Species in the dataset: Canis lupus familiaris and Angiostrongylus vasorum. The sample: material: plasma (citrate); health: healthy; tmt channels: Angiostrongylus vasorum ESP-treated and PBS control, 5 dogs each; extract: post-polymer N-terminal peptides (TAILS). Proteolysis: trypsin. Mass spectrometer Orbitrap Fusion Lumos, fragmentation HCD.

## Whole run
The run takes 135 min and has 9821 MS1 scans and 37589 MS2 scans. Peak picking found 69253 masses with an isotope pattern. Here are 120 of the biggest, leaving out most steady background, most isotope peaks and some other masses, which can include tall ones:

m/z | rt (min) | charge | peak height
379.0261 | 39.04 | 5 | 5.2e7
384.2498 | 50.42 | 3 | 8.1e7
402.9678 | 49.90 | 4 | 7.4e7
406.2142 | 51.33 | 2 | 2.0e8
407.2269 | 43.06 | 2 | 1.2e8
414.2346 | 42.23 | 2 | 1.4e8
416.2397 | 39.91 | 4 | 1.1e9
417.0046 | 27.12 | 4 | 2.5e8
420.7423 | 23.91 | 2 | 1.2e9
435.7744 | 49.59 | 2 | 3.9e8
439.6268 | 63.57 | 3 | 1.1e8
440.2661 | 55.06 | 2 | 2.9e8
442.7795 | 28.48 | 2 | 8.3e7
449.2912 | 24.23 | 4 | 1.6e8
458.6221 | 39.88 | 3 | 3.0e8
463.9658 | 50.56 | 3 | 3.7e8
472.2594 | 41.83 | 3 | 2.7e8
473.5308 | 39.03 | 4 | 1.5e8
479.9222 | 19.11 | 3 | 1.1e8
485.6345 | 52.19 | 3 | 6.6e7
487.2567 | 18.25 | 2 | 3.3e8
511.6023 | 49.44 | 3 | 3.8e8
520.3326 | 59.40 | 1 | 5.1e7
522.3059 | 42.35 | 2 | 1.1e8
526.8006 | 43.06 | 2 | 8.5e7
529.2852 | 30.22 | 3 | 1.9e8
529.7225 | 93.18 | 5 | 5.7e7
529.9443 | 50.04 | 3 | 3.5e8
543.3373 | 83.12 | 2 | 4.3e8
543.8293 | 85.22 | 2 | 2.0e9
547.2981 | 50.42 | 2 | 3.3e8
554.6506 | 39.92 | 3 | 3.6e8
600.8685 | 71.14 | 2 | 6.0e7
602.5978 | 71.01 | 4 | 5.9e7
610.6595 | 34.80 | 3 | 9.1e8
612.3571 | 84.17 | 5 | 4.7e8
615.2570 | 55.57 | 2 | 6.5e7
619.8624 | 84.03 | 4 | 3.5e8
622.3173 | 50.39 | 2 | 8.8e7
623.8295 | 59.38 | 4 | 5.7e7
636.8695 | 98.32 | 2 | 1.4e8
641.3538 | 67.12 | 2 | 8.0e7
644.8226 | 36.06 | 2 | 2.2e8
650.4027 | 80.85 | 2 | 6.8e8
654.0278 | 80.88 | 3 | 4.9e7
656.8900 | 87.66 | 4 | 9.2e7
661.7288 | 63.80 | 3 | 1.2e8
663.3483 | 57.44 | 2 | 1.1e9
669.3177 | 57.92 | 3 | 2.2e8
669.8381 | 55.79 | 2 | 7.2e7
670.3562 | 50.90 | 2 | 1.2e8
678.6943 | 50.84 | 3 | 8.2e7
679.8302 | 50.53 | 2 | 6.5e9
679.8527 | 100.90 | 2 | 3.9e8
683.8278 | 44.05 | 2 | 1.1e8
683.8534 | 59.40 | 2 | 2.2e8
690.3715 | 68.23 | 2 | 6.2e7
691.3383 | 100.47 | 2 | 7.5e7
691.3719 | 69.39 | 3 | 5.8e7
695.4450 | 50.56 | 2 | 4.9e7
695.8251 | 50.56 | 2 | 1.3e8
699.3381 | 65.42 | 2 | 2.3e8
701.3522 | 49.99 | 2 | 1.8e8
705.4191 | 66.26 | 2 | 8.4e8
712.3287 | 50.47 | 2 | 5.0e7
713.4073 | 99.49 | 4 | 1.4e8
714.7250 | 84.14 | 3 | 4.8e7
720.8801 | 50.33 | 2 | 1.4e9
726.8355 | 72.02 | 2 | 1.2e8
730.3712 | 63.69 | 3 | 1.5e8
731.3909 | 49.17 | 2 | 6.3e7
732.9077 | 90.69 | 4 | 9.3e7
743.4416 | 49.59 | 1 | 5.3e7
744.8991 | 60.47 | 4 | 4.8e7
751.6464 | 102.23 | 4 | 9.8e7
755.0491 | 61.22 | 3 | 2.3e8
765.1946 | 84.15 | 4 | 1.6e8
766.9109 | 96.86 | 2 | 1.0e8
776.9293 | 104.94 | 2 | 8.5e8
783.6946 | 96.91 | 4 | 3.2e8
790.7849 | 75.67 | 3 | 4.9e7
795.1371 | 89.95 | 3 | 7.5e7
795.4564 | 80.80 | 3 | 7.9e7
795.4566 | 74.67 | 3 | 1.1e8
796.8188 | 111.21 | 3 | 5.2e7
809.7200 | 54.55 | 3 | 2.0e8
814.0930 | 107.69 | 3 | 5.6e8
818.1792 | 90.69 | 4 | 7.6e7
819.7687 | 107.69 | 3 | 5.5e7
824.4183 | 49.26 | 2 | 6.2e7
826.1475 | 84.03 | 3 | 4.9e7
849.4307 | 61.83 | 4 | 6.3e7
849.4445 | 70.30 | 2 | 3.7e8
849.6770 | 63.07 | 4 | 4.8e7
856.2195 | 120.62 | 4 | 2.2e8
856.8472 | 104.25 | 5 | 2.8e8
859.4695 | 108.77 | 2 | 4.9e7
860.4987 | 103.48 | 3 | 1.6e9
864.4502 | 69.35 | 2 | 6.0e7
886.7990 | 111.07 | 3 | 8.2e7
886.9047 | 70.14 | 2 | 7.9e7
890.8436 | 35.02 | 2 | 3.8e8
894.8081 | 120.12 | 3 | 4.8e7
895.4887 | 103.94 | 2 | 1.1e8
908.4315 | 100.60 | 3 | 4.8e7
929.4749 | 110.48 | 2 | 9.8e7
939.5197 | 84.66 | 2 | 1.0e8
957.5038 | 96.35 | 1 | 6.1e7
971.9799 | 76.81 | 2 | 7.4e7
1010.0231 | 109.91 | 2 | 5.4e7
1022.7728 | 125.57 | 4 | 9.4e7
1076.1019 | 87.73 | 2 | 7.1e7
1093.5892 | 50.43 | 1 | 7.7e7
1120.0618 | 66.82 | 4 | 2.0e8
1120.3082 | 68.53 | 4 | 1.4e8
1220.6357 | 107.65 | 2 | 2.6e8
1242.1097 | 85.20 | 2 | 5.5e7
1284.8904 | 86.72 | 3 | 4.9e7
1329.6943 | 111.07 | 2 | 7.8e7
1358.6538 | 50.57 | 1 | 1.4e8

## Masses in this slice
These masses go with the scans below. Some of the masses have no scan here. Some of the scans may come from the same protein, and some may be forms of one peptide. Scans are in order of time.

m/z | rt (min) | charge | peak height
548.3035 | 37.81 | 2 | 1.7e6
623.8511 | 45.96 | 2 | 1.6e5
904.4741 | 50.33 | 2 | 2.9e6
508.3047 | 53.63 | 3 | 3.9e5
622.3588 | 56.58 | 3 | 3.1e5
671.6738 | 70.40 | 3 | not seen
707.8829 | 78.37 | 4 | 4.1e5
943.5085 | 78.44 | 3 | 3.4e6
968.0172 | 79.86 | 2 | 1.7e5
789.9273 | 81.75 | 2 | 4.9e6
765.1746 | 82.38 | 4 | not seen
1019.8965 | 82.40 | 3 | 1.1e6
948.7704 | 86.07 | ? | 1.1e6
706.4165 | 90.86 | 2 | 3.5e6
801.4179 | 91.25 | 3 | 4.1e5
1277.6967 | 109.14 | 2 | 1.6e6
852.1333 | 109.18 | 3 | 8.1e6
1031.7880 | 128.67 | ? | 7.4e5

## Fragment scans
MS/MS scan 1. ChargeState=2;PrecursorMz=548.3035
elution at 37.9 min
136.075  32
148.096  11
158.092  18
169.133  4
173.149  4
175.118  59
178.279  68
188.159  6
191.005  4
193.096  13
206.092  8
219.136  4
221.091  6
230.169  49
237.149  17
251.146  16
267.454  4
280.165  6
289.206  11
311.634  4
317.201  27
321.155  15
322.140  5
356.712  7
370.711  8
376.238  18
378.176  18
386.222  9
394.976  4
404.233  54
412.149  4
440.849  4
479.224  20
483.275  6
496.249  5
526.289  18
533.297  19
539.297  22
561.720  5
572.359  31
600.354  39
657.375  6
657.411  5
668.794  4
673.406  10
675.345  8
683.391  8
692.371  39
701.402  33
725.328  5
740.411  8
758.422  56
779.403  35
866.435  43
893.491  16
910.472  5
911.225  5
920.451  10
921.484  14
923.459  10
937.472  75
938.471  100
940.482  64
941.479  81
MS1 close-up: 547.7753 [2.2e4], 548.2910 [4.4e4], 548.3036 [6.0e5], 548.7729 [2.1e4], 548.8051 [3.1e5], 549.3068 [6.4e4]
Top hit: [TMT6plex]-SSPVTGYR
Chance of being right: 99%
Other possibilities: none close
From: Fibronectin (FN1, Q28275, Canis lupus)
Interpreted peaks: {"imm Y": 136.075, "y1-NH3+": 158.092, "y1+": 175.118, "GY-CO internal": 193.096, "GY internal": 221.091, "cleaved tag": 230.169, "a1+": 289.206, "b1+": 317.201, "y2-NH3+": 321.155, "TGY internal": 322.140, "a2+": 376.238, "y3-NH3+": 378.176, "b2-H2O+": 386.222, "b2+": 404.233, "y4-NH3+": 479.224, "b3-H2O+": 483.275, "y4+": 496.249, "p-H2O++": 539.297, "a4+": 572.359, "b4+": 600.354, "a5+": 673.406, "y6-NH3+": 675.345, "b5-H2O+": 683.391, "y6+": 692.371, "b5+": 701.402, "b6-H2O+": 740.411, "b6+": 758.422, "y7+": 779.403, "a7+": 893.491, "b7+": 921.484}

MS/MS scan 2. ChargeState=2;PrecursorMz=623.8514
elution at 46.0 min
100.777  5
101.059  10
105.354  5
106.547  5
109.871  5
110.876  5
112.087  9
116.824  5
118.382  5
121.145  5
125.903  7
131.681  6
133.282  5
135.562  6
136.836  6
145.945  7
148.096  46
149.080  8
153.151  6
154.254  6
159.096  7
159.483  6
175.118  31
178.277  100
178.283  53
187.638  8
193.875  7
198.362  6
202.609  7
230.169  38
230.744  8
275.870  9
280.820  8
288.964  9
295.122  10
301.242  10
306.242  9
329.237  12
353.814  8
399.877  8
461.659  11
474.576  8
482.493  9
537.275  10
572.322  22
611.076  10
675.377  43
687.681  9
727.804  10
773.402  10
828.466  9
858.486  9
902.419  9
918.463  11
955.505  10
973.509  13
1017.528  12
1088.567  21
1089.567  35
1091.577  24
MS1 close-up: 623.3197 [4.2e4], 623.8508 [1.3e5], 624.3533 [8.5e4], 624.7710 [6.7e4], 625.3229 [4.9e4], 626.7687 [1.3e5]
Top hit: [TMT6plex]-VQDNSISVR
Chance of being right: 95%
Other possibilities: none close
From: Fibronectin (FN1, Q28275, Canis lupus)
Interpreted peaks: {"imm R-NH3": 112.087, "y1+": 175.118, "cleaved tag": 230.169, "a1+": 301.242, "b1+": 329.237, "b3+": 572.322, "y6+": 675.377, "b5+": 773.402, "y8+": 918.463, "b7-H2O+": 955.505, "b7+": 973.509}

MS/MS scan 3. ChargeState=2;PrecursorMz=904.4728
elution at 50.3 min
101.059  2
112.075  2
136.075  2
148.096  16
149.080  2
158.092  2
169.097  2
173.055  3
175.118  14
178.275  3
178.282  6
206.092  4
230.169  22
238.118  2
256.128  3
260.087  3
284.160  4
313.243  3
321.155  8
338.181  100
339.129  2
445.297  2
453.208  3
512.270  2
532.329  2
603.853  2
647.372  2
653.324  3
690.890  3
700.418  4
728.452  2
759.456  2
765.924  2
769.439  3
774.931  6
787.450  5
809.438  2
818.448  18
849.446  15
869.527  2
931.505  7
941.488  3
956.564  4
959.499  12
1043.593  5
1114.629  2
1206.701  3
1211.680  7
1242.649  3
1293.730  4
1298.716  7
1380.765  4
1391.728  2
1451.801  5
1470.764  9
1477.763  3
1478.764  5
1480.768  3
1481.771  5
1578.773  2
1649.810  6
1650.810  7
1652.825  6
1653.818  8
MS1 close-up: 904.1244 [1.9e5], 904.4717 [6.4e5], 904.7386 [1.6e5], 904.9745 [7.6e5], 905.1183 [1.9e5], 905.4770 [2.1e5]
Top hit: GDSPASSK[TMT6plex]PVSIDYR
Chance of being right: 99%
Other possibilities: none close
From: Fibronectin (FN1, Q28275, Canis lupus)
Interpreted peaks: {"imm Y": 136.075, "y1-NH3+": 158.092, "PA internal": 169.097, "b2+": 173.055, "y1+": 175.118, "cleaved tag": 230.169, "SPA-H2O internal": 238.118, "SPA internal": 256.128, "b3+": 260.087, "PVS internal": 284.160, "y2-NH3+": 321.155, "y2+": 338.181, "b4-H2O+": 339.129, "SK[TMT6plex] internal": 445.297, "y3+": 453.208, "PVSID internal": 512.270, "SSK[TMT6plex] internal": 532.329, "y8++": 603.853, "y9++": 647.372, "y5+": 653.324, "y10++": 690.890, "PASSK[TMT6plex] internal": 700.418, "y12-H2O++": 765.924, "y12++": 774.931, "y13-H2O++": 809.438, "y13++": 818.448, "y7+": 849.446, "a8+": 931.505, "b8-H2O+": 941.488, "b8+": 959.499, "y8+": 1206.701, "b11+": 1242.649, "y9+": 1293.730, "y10+": 1380.765, "y11+": 1451.801, "b13+": 1470.764}

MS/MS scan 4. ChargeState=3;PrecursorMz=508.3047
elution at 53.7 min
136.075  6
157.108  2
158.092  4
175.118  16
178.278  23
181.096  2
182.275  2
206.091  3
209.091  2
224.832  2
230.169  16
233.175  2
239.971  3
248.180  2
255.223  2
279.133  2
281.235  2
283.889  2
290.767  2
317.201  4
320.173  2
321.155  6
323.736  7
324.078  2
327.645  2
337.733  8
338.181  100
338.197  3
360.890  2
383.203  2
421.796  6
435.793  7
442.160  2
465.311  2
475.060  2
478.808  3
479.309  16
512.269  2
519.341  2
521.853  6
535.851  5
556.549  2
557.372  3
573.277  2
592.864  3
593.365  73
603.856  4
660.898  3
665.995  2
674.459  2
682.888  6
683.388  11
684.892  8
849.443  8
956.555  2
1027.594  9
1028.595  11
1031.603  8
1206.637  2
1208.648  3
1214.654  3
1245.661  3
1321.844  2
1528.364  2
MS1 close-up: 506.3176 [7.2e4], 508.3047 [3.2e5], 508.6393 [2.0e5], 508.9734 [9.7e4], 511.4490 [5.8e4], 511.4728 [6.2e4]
Against scan 3, this peptide measures about 285.04 Da lighter. Recurring here: that scan's y1+, y2+, y7+ and y8++. Moved by the same mass: scan 3's b8+ to 674.459 (b2+ here).
Top hit: [TMT6plex]-SK[TMT6plex]PVSIDYR
Chance of being right: 99%
Other possibilities: none close
From: Fibronectin (FN1, Q28275, Canis lupus)
Interpreted peaks: {"imm Y": 136.075, "y1-H2O+": 157.108, "y1-NH3+": 158.092, "y1+": 175.118, "cleaved tag": 230.169, "b1+": 317.201, "y2-H2O+": 320.173, "y2-NH3+": 321.155, "b2++": 337.733, "y2+": 338.181, "b4++": 435.793, "b5++": 479.309, "PVSID internal": 512.269, "b6++": 535.851, "b7++": 593.365, "y8++": 603.856, "b2+": 674.459, "y7+": 849.443}

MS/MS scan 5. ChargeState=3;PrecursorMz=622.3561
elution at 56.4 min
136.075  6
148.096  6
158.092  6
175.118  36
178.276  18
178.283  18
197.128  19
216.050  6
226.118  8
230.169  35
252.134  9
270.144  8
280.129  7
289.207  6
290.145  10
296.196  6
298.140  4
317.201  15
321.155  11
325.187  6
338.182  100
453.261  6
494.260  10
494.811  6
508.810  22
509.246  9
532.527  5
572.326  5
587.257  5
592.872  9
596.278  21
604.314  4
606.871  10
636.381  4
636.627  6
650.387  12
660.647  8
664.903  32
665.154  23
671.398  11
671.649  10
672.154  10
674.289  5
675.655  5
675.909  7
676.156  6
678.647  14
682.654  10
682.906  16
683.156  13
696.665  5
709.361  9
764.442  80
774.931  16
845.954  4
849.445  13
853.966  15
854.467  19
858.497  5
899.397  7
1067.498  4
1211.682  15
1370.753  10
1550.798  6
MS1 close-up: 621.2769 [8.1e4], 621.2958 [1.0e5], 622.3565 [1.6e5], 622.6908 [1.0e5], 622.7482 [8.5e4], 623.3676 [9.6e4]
Against scan 3, the neutral mass is about 57.12 Da heavier. Recurring here: that scan's y1+, y2+, y7+ and y12++. Moved by the same mass: that scan's b3+ to 317.201 (b1+ here).
Top hit: [TMT6plex]-SPASSK[TMT6plex]PVSIDYR
Chance of being right: 99%
Other possibilities: none close
From: Fibronectin (FN1, Q28275, Canis lupus)
Interpreted peaks: {"imm Y": 136.075, "y1-NH3+": 158.092, "y1+": 175.118, "cleaved tag": 230.169, "a1+": 289.207, "b1+": 317.201, "y2-NH3+": 321.155, "y2+": 338.182, "b6++": 508.810, "b4+": 572.326, "b8++": 606.871, "b9++": 650.387, "b11++": 764.442, "y12++": 774.931, "y7+": 849.445}

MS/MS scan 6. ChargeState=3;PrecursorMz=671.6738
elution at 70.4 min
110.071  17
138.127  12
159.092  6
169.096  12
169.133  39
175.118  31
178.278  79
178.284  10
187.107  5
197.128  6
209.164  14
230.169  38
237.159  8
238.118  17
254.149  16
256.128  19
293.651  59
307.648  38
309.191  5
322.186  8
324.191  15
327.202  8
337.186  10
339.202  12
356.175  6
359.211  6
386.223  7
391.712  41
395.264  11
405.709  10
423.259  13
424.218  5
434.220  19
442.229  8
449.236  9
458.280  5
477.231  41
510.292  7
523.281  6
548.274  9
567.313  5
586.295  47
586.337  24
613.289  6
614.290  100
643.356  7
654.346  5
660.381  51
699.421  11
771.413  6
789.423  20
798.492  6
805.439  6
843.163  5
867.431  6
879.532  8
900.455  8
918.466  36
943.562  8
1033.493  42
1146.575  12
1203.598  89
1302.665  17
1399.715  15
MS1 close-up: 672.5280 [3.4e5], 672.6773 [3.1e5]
Top hit: [TMT6plex]-SC[Carbamidomethyl]HPVGIDEEPLQFR
Chance of being right: 99%
Other possibilities: none close
From: Fibronectin (FN1, Q28275, Canis lupus)
Interpreted peaks: {"imm H": 110.071, "PV-CO internal": 169.133, "y1+": 175.118, "PV internal": 197.128, "cleaved tag": 230.169, "PVG internal": 254.149, "b3++": 307.648, "y2+": 322.186, "PLQ internal": 339.202, "b4++": 356.175, "b5++": 405.709, "b6++": 434.220, "a2+": 449.236, "b2+": 477.231, "b8++": 548.274, "a3+": 586.295, "b3+": 614.290, "y5-NH3+": 643.356, "y5+": 660.381, "y6-H2O+": 771.413, "y6+": 789.423, "b6+": 867.431, "y7-H2O+": 900.455, "y7+": 918.466, "y8+": 1033.493, "y9+": 1146.575, "y10+": 1203.598, "y11+": 1302.665, "y12+": 1399.715}

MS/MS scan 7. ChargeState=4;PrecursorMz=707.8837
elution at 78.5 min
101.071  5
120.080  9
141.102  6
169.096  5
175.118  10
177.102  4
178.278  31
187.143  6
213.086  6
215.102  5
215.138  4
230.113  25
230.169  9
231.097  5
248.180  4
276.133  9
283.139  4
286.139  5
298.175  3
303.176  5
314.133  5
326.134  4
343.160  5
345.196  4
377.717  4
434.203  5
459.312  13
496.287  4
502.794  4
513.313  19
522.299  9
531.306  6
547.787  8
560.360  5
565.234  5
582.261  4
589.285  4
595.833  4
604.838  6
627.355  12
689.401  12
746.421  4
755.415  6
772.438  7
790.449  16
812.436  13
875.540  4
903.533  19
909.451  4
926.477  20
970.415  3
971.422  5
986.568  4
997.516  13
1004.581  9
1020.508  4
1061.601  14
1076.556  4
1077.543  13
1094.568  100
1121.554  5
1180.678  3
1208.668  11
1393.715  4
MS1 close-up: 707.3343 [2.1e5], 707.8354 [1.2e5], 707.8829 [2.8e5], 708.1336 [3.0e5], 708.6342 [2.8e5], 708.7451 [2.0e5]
Top hit: TK[TMT6plex]TETITGFQVDAIPANGQNPIQR
Chance of being right: 90%
Other possibilities: K[TMT6plex]TTETITGFQVDAIPANGQNPIQR 5%
From: Fibronectin (FN1, Q28275, Canis lupus)
Interpreted peaks for the leading candidate: {"imm Q": 101.071, "imm F": 120.080, "PA-CO internal": 141.102, "PA internal": 169.096, "y1+": 175.118, "TI-CO internal": 187.143, "TE-H2O internal": 213.086, "VD internal": 215.102, "TI internal": 215.138, "cleaved tag": 230.169, "TE internal": 231.097, "FQ internal": 276.133, "PAN internal": 283.139, "VDA internal": 286.139, "y2+": 303.176, "QVD internal": 343.160, "TGFQ internal": 434.203, "b2+": 459.312, "y4-NH3+": 496.287, "b7++": 502.794, "y4+": 513.313, "b8-H2O++": 522.299, "b8++": 531.306, "y10++": 547.787, "b3+": 560.360, "PANGQN internal": 582.261, "b9-H2O++": 595.833, "b9++": 604.838, "y5+": 627.355, "b4+": 689.401, "y6+": 755.415, "b5-H2O+": 772.438, "b5+": 790.449, "y7+": 812.436, "a6+": 875.540, "b6+": 903.533, "y8-NH3+": 909.451, "y8+": 926.477, "b7-H2O+": 986.568, "y9+": 997.516, "b7+": 1004.581, "b8+": 1061.601, "y10-NH3+": 1077.543, "y10+": 1094.568, "a9+": 1180.678, "b9+": 1208.668, "y13+": 1393.715}

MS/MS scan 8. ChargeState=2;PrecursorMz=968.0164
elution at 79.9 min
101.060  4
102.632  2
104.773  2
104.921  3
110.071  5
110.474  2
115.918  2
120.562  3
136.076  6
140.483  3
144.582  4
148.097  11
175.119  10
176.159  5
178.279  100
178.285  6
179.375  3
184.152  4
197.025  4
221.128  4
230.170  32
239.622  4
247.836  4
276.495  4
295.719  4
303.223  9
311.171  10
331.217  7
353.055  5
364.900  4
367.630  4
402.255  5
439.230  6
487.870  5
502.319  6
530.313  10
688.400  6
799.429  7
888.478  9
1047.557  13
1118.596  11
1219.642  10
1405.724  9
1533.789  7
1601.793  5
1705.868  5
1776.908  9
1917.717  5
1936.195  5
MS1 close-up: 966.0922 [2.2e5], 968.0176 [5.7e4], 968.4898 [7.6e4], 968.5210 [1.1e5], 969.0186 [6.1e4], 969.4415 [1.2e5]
Top hit: [TMT6plex]-TAQWTAPNVQLTGYR
Chance of being right: 98%
Other possibilities: none close
From: Fibronectin (FN1, Q28275, Canis lupus)
Interpreted peaks: {"imm Y": 136.076, "y1+": 175.119, "cleaved tag": 230.170, "a1+": 303.223, "PNV internal": 311.171, "b1+": 331.217, "b2+": 402.255, "PNVQ internal": 439.230, "a3+": 502.319, "b3+": 530.313, "b5-H2O+": 799.429, "b6+": 888.478, "y9+": 1047.557, "y10+": 1118.596, "y11+": 1219.642, "y12+": 1405.724, "y13+": 1533.789}

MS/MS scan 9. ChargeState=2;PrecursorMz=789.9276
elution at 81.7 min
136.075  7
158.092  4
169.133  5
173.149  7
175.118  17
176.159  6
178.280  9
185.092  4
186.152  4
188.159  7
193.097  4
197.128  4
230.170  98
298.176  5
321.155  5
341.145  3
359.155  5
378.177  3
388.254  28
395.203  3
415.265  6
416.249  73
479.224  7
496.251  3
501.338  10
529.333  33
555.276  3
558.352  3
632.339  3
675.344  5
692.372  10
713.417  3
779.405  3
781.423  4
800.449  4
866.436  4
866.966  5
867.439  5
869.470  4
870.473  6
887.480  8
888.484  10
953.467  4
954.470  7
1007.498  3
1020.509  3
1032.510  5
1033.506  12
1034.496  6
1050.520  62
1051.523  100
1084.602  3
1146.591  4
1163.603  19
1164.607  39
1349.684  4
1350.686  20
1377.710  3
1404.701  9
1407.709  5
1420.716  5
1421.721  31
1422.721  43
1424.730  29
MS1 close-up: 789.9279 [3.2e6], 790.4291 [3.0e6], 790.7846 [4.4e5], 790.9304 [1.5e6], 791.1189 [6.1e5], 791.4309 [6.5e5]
Against scan 1, the neutral mass is about 483.25 Da heavier. Shared peaks include that scan's y1+, y4+, y6+ and y7+. Moved by the same mass: that scan's b1+ to 800.449 (b5+ here), b2+ to 887.480 (b6+ here).
Top hit: [TMT6plex]-WLPSSSPVTGYR
Chance of being right: 99%
Other possibilities: none close
From: Fibronectin (FN1, Q28275, Canis lupus)
Interpreted peaks: {"imm Y": 136.075, "y1-NH3+": 158.092, "PV-CO internal": 169.133, "y1+": 175.118, "PS internal": 185.092, "PV internal": 197.128, "cleaved tag": 230.170, "LPS internal": 298.176, "y2-NH3+": 321.155, "PSSS internal": 359.155, "y3-NH3+": 378.177, "a1+": 388.254, "y3+": 395.203, "b1+": 416.249, "y4-NH3+": 479.224, "y4+": 496.251, "a2+": 501.338, "b2+": 529.333, "PSSSPV internal": 555.276, "y6-NH3+": 675.344, "y6+": 692.372, "b4+": 713.417, "y7+": 779.405, "b5+": 800.449, "y8+": 866.436, "b6-H2O+": 869.470, "b6+": 887.480, "y9+": 953.467, "y10-H2O+": 1032.510, "y10+": 1050.520, "y11+": 1163.603}

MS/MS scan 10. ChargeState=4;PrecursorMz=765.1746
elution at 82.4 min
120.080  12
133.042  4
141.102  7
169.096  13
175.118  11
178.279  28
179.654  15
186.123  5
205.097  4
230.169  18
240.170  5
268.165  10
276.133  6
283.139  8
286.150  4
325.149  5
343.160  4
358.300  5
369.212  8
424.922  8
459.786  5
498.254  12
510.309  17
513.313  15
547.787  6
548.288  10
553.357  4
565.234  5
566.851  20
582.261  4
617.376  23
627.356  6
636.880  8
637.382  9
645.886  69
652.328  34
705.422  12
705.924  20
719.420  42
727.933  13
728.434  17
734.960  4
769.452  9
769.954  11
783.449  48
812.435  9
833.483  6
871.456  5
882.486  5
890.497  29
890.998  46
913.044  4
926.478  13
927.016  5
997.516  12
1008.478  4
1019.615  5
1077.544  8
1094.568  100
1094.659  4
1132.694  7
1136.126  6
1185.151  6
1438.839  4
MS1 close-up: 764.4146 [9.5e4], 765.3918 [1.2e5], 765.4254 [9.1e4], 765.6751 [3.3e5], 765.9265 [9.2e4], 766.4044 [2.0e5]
Compared with scan 7, this peptide measures about 229.16 Da heavier. Shared peaks include that scan's y1+, y4+, y5+, y7+, y8+, y9+, y10+ and y10++. Shifted by that mass, divided by the ion's charge: that scan's b5+ to 1019.615, b6+ to 1132.694, b7++ to 617.376, b8++ to 645.886, b9++ to 719.420.
Top hit: [TMT6plex]-TK[TMT6plex]TETITGFQVDAIPANGQNPIQR
Chance of being right: 99%
Other possibilities: none close
From: Fibronectin (FN1, Q28275, Canis lupus)
Interpreted peaks: {"imm F": 120.080, "PA-CO internal": 141.102, "PA internal": 169.096, "y1+": 175.118, "GF internal": 205.097, "cleaved tag": 230.169, "FQ internal": 276.133, "PAN internal": 283.139, "y2-NH3+": 286.150, "QVD internal": 343.160, "b4++": 459.786, "b5++": 510.309, "y4+": 513.313, "y10++": 547.787, "b6++": 566.851, "PANGQN internal": 582.261, "b7++": 617.376, "y5+": 627.356, "b8-H2O++": 636.880, "b8-H2O++ isotope": 637.382, "b8++": 645.886, "b9++": 719.420, "b10++": 783.449, "y7+": 812.435, "b12++": 890.497, "b12++ isotope": 890.998, "y8+": 926.478, "y9+": 997.516, "b5+": 1019.615, "y10-NH3+": 1077.544, "y10+": 1094.568, "b6+": 1132.694}

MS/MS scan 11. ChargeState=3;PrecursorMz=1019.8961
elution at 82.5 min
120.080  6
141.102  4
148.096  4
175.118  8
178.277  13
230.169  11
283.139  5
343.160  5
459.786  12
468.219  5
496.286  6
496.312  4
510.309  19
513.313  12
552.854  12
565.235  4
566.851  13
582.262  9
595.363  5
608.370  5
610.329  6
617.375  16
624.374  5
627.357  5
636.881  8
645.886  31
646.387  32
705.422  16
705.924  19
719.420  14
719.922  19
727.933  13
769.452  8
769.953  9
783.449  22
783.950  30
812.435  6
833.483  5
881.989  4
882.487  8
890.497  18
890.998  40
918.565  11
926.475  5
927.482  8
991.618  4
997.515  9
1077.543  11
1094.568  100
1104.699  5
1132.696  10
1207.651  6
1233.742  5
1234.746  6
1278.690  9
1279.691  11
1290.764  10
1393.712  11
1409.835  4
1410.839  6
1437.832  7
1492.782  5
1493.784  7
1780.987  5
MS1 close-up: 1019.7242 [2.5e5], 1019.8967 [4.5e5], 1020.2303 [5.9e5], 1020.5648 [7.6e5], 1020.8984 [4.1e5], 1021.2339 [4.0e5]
The same neutral mass as scan 10, at another charge and at about the same time. Shared peaks include scan 10's b12++, y1+, y4+, y5+, y7+, y8+, y9+ and y10+.
Top hit: [TMT6plex]-TK[TMT6plex]TETITGFQVDAIPANGQNPIQR
Chance of being right: 99%
Other possibilities: none close
From: Fibronectin (FN1, Q28275, Canis lupus)
Interpreted peaks: {"imm F": 120.080, "y1+": 175.118, "cleaved tag": 230.169, "PAN internal": 283.139, "QVD internal": 343.160, "b4++": 459.786, "PANGQ internal": 468.219, "y4-NH3+": 496.286, "b5++": 510.309, "y4+": 513.313, "b6++": 566.851, "PANGQN internal": 582.262, "b7-H2O++": 608.370, "y5-NH3+": 610.329, "b7++": 617.375, "y5+": 627.357, "b8-H2O++": 636.881, "b8++": 645.886, "b8++ isotope": 646.387, "b9++": 719.420, "b9++ isotope": 719.922, "b10++": 783.449, "b10++ isotope": 783.950, "y7+": 812.435, "b12-NH3++": 881.989, "b12-NH3++ isotope": 882.487, "b12++": 890.497, "b4+": 918.565, "y8+": 926.475, "y9+": 997.515, "y10-NH3+": 1077.543, "y10+": 1094.568, "a6+": 1104.699, "b6+": 1132.696, "y11+": 1207.651, "b7+": 1233.742, "b7+ isotope": 1234.746, "y12+": 1278.690, "y12+ isotope": 1279.691, "b8+": 1290.764, "y13+": 1393.712, "a9+": 1409.835, "a9+ isotope": 1410.839, "b9+": 1437.832, "y14+": 1492.782, "y14+ isotope": 1493.784}

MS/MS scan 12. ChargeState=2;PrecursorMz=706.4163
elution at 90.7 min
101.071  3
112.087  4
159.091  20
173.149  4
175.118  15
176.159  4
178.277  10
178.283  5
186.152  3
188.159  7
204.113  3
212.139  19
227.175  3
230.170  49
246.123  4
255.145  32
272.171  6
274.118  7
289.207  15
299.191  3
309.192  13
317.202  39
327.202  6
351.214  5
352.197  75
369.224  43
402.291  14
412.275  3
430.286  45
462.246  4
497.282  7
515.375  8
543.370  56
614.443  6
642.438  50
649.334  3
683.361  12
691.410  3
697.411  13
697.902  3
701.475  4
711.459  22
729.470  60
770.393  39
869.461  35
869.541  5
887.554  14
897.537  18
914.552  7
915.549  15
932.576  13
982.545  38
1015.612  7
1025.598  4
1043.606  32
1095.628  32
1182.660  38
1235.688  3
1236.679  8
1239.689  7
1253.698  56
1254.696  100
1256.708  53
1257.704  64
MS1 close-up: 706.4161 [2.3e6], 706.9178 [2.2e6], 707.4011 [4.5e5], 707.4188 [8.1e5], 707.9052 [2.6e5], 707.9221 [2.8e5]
Top hit: [TMT6plex]-SLLVSWQPPR
Chance of being right: 99%
Other possibilities: none close
From: Fibronectin (FN1, Q28275, Canis lupus)
Interpreted peaks: {"imm Q": 101.071, "imm R-NH3": 112.087, "imm W": 159.091, "y1+": 175.118, "LL internal": 227.175, "cleaved tag": 230.170, "SW-CO internal": 246.123, "y2-NH3+": 255.145, "y2+": 272.171, "SW internal": 274.118, "a1+": 289.207, "b1+": 317.202, "y3-H2O+": 351.214, "y3-NH3+": 352.197, "y3+": 369.224, "a2+": 402.291, "b2-H2O+": 412.275, "b2+": 430.286, "y4+": 497.282, "a3+": 515.375, "b3+": 543.370, "a4+": 614.443, "b4+": 642.438, "y5+": 683.361, "p-H2O++": 697.411, "p-NH3++": 697.902, "a5+": 701.475, "b5-H2O+": 711.459, "b5+": 729.470, "y6+": 770.393, "y7+": 869.461, "a6+": 887.554, "b6-H2O+": 897.537, "b6+": 915.549, "y8+": 982.545, "a7+": 1015.612, "b7-H2O+": 1025.598, "b7+": 1043.606, "y9+": 1095.628}

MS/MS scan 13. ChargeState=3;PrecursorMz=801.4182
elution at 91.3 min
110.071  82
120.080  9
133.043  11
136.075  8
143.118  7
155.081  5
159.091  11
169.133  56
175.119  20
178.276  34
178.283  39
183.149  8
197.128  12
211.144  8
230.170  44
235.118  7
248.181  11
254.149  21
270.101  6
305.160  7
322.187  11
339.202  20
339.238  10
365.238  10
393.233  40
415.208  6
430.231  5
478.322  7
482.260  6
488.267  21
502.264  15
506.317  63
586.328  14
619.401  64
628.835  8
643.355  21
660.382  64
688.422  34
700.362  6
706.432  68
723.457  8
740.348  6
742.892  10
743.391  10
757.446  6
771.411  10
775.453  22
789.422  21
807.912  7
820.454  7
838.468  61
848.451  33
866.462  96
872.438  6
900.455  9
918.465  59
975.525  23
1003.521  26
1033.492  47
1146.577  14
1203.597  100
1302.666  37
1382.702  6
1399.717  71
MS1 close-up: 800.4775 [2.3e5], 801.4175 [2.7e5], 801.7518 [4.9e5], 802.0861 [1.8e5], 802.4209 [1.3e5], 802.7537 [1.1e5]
Relative to scan 6, the neutral mass is about 389.23 Da heavier. Recurring here: that scan's y5+, y6+, y7+, y8+, y9+, y10+, y11+ and y12+. Shifted by that mass, divided by the ion's charge: that scan's b2+ to 866.462 (b5+ here), b3+ to 1003.521 (b6+ here), b3++ to 502.264 (b6++ here), b6++ to 628.835 (b9++ here), b8++ to 742.892 (b11++ here).
Top hit: [TMT6plex]-YIISC[Carbamidomethyl]HPVGIDEEPLQFR
Chance of being right: 99%
Other possibilities: none close
From: Fibronectin (FN1, Q28275, Canis lupus)
Interpreted peaks: {"imm H": 110.071, "imm F": 120.080, "imm C(cam)": 133.043, "imm Y": 136.075, "PV-CO internal": 169.133, "y1+": 175.119, "PL-CO internal": 183.149, "PV internal": 197.128, "PL internal": 211.144, "cleaved tag": 230.170, "HP internal": 235.118, "PVG internal": 254.149, "y2-NH3+": 305.160, "y2+": 322.187, "PLQ internal": 339.202, "a1+": 365.238, "b1+": 393.233, "a2+": 478.322, "PVGID internal": 482.260, "b6++": 502.264, "b2+": 506.317, "b3+": 619.401, "b9++": 628.835, "y5-NH3+": 643.355, "y5+": 660.382, "b4-H2O+": 688.422, "y12++": 700.362, "b4+": 706.432, "b11++": 742.892, "b11++ isotope": 743.391, "y6-H2O+": 771.411, "y6+": 789.422, "a5+": 838.468, "b5-H2O+": 848.451, "b5+": 866.462, "y7-H2O+": 900.455, "y7+": 918.465, "a6+": 975.525, "b6+": 1003.521, "y8+": 1033.492, "y9+": 1146.577, "y10+": 1203.597, "y11+": 1302.666, "y12-NH3+": 1382.702, "y12+": 1399.717}

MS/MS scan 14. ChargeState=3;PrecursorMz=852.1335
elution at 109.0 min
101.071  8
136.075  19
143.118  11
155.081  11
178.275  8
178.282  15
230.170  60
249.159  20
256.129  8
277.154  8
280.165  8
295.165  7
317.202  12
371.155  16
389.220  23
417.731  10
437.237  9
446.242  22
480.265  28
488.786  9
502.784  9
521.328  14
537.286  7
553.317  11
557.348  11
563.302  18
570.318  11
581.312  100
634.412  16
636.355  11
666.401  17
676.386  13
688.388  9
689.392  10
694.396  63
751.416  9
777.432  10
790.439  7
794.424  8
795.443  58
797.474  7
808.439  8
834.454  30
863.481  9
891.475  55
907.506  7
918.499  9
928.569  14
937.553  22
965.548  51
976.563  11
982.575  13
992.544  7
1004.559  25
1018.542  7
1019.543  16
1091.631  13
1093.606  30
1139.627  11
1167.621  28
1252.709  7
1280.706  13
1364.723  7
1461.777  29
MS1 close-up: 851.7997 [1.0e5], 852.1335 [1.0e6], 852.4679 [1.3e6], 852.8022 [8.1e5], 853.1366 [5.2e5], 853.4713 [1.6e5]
Top hit: [TMT6plex]-SYTITGLQPGTDYK[TMT6plex]IYLY
Chance of being right: 99%
Other possibilities: none close
From: Fibronectin (FN1, Q28275, Canis lupus)
Interpreted peaks: {"imm Q": 101.071, "imm Y": 136.075, "PG internal": 155.081, "cleaved tag": 230.170, "PGT internal": 256.129, "y2-H2O+": 277.154, "y2+": 295.165, "b1+": 317.202, "PGTD internal": 371.155, "b2+": 480.265, "YK[TMT6plex] internal": 521.328, "a3+": 553.317, "b3-H2O+": 563.302, "b3+": 581.312, "YK[TMT6plex]I internal": 634.412, "DYK[TMT6plex] internal": 636.355, "a4+": 666.401, "b4-H2O+": 676.386, "b4+": 694.396, "b5-H2O+": 777.432, "b5+": 795.443, "YK[TMT6plex]IY internal": 797.474, "b6-H2O+": 834.454, "PGTDYK[TMT6plex] internal": 891.475, "y5+": 928.569, "a7+": 937.553, "b7+": 965.548, "b14++": 992.544, "y6+": 1091.631, "b8+": 1093.606, "y9+": 1364.723, "y10+": 1461.777}

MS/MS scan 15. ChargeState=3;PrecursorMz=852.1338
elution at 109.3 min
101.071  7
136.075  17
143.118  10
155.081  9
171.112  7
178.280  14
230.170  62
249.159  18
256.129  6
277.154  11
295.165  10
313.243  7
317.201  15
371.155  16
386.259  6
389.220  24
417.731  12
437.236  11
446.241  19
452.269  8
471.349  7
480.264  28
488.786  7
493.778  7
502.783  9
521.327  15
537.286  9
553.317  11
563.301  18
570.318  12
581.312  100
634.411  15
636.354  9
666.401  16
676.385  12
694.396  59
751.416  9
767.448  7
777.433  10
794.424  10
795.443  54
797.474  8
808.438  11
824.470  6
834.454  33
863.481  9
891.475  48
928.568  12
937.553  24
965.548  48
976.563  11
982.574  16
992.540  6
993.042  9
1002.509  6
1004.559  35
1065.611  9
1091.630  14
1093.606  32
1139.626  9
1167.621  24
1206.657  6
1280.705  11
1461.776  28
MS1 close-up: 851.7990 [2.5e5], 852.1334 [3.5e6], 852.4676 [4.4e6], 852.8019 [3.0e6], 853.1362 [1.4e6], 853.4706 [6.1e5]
Same precursor as scan 14 and at about the same time. Recurring here: that scan's b5+, b7+, b8+, b14++, y2+, y5+, y6+ and y10+.
Top hit: [TMT6plex]-SYTITGLQPGTDYK[TMT6plex]IYLY
Chance of being right: 99%
Other possibilities: none close
From: Fibronectin (FN1, Q28275, Canis lupus)
Interpreted peaks: {"imm Q": 101.071, "imm Y": 136.075, "GL-CO internal": 143.118, "PG internal": 155.081, "GL internal": 171.112, "cleaved tag": 230.170, "PGT internal": 256.129, "y2-H2O+": 277.154, "y2+": 295.165, "b1+": 317.201, "PGTD internal": 371.155, "a2+": 452.269, "K[TMT6plex]I internal": 471.349, "b2+": 480.264, "YK[TMT6plex] internal": 521.327, "a3+": 553.317, "b3-H2O+": 563.301, "b3+": 581.312, "YK[TMT6plex]I internal": 634.411, "DYK[TMT6plex] internal": 636.354, "a4+": 666.401, "b4-H2O+": 676.385, "b4+": 694.396, "a5+": 767.448, "b5-H2O+": 777.433, "b5+": 795.443, "YK[TMT6plex]IY internal": 797.474, "b6-H2O+": 834.454, "PGTDYK[TMT6plex] internal": 891.475, "y5+": 928.568, "a7+": 937.553, "b7+": 965.548, "b14++": 992.540, "b14++ isotope": 993.042, "a8+": 1065.611, "y6+": 1091.630, "b8+": 1093.606, "y7+": 1206.657, "y10+": 1461.776}

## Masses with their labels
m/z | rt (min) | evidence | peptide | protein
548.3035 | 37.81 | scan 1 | [TMT6plex]-SSPVTGYR | FN1
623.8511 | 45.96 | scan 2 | [TMT6plex]-VQDNSISVR | FN1
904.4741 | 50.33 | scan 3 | GDSPASSK[TMT6plex]PVSIDYR | FN1
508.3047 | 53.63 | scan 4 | [TMT6plex]-SK[TMT6plex]PVSIDYR | FN1
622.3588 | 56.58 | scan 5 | [TMT6plex]-SPASSK[TMT6plex]PVSIDYR | FN1
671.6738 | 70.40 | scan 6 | [TMT6plex]-SC[Carbamidomethyl]HPVGIDEEPLQFR | FN1
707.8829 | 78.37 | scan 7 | TK[TMT6plex]TETITGFQVDAIPANGQNPIQR | FN1
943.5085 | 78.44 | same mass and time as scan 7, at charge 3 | TK[TMT6plex]TETITGFQVDAIPANGQNPIQR | FN1
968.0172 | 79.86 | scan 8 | [TMT6plex]-TAQWTAPNVQLTGYR | FN1
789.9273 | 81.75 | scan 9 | [TMT6plex]-WLPSSSPVTGYR | FN1
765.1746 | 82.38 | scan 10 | [TMT6plex]-TK[TMT6plex]TETITGFQVDAIPANGQNPIQR | FN1
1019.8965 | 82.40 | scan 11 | [TMT6plex]-TK[TMT6plex]TETITGFQVDAIPANGQNPIQR | FN1
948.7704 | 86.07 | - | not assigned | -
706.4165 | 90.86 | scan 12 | [TMT6plex]-SLLVSWQPPR | FN1
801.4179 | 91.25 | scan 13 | [TMT6plex]-YIISC[Carbamidomethyl]HPVGIDEEPLQFR | FN1
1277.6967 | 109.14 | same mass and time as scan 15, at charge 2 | [TMT6plex]-SYTITGLQPGTDYK[TMT6plex]IYLY | FN1
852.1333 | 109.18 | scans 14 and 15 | [TMT6plex]-SYTITGLQPGTDYK[TMT6plex]IYLY | FN1
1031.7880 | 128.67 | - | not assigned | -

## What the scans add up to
- Scans 1, 2, 3, 4, 5, 6, 7, 8, 9, 10, 11, 12, 13, 14 and 15: 12 peptides of Fibronectin (FN1, Q28275, Canis lupus). These scans cover residues 1566-1580, 1592-1612, 1688-1702, 1785-1808, 1816-1833, 1872-1881 and 1966-1983 of its 2208 residues.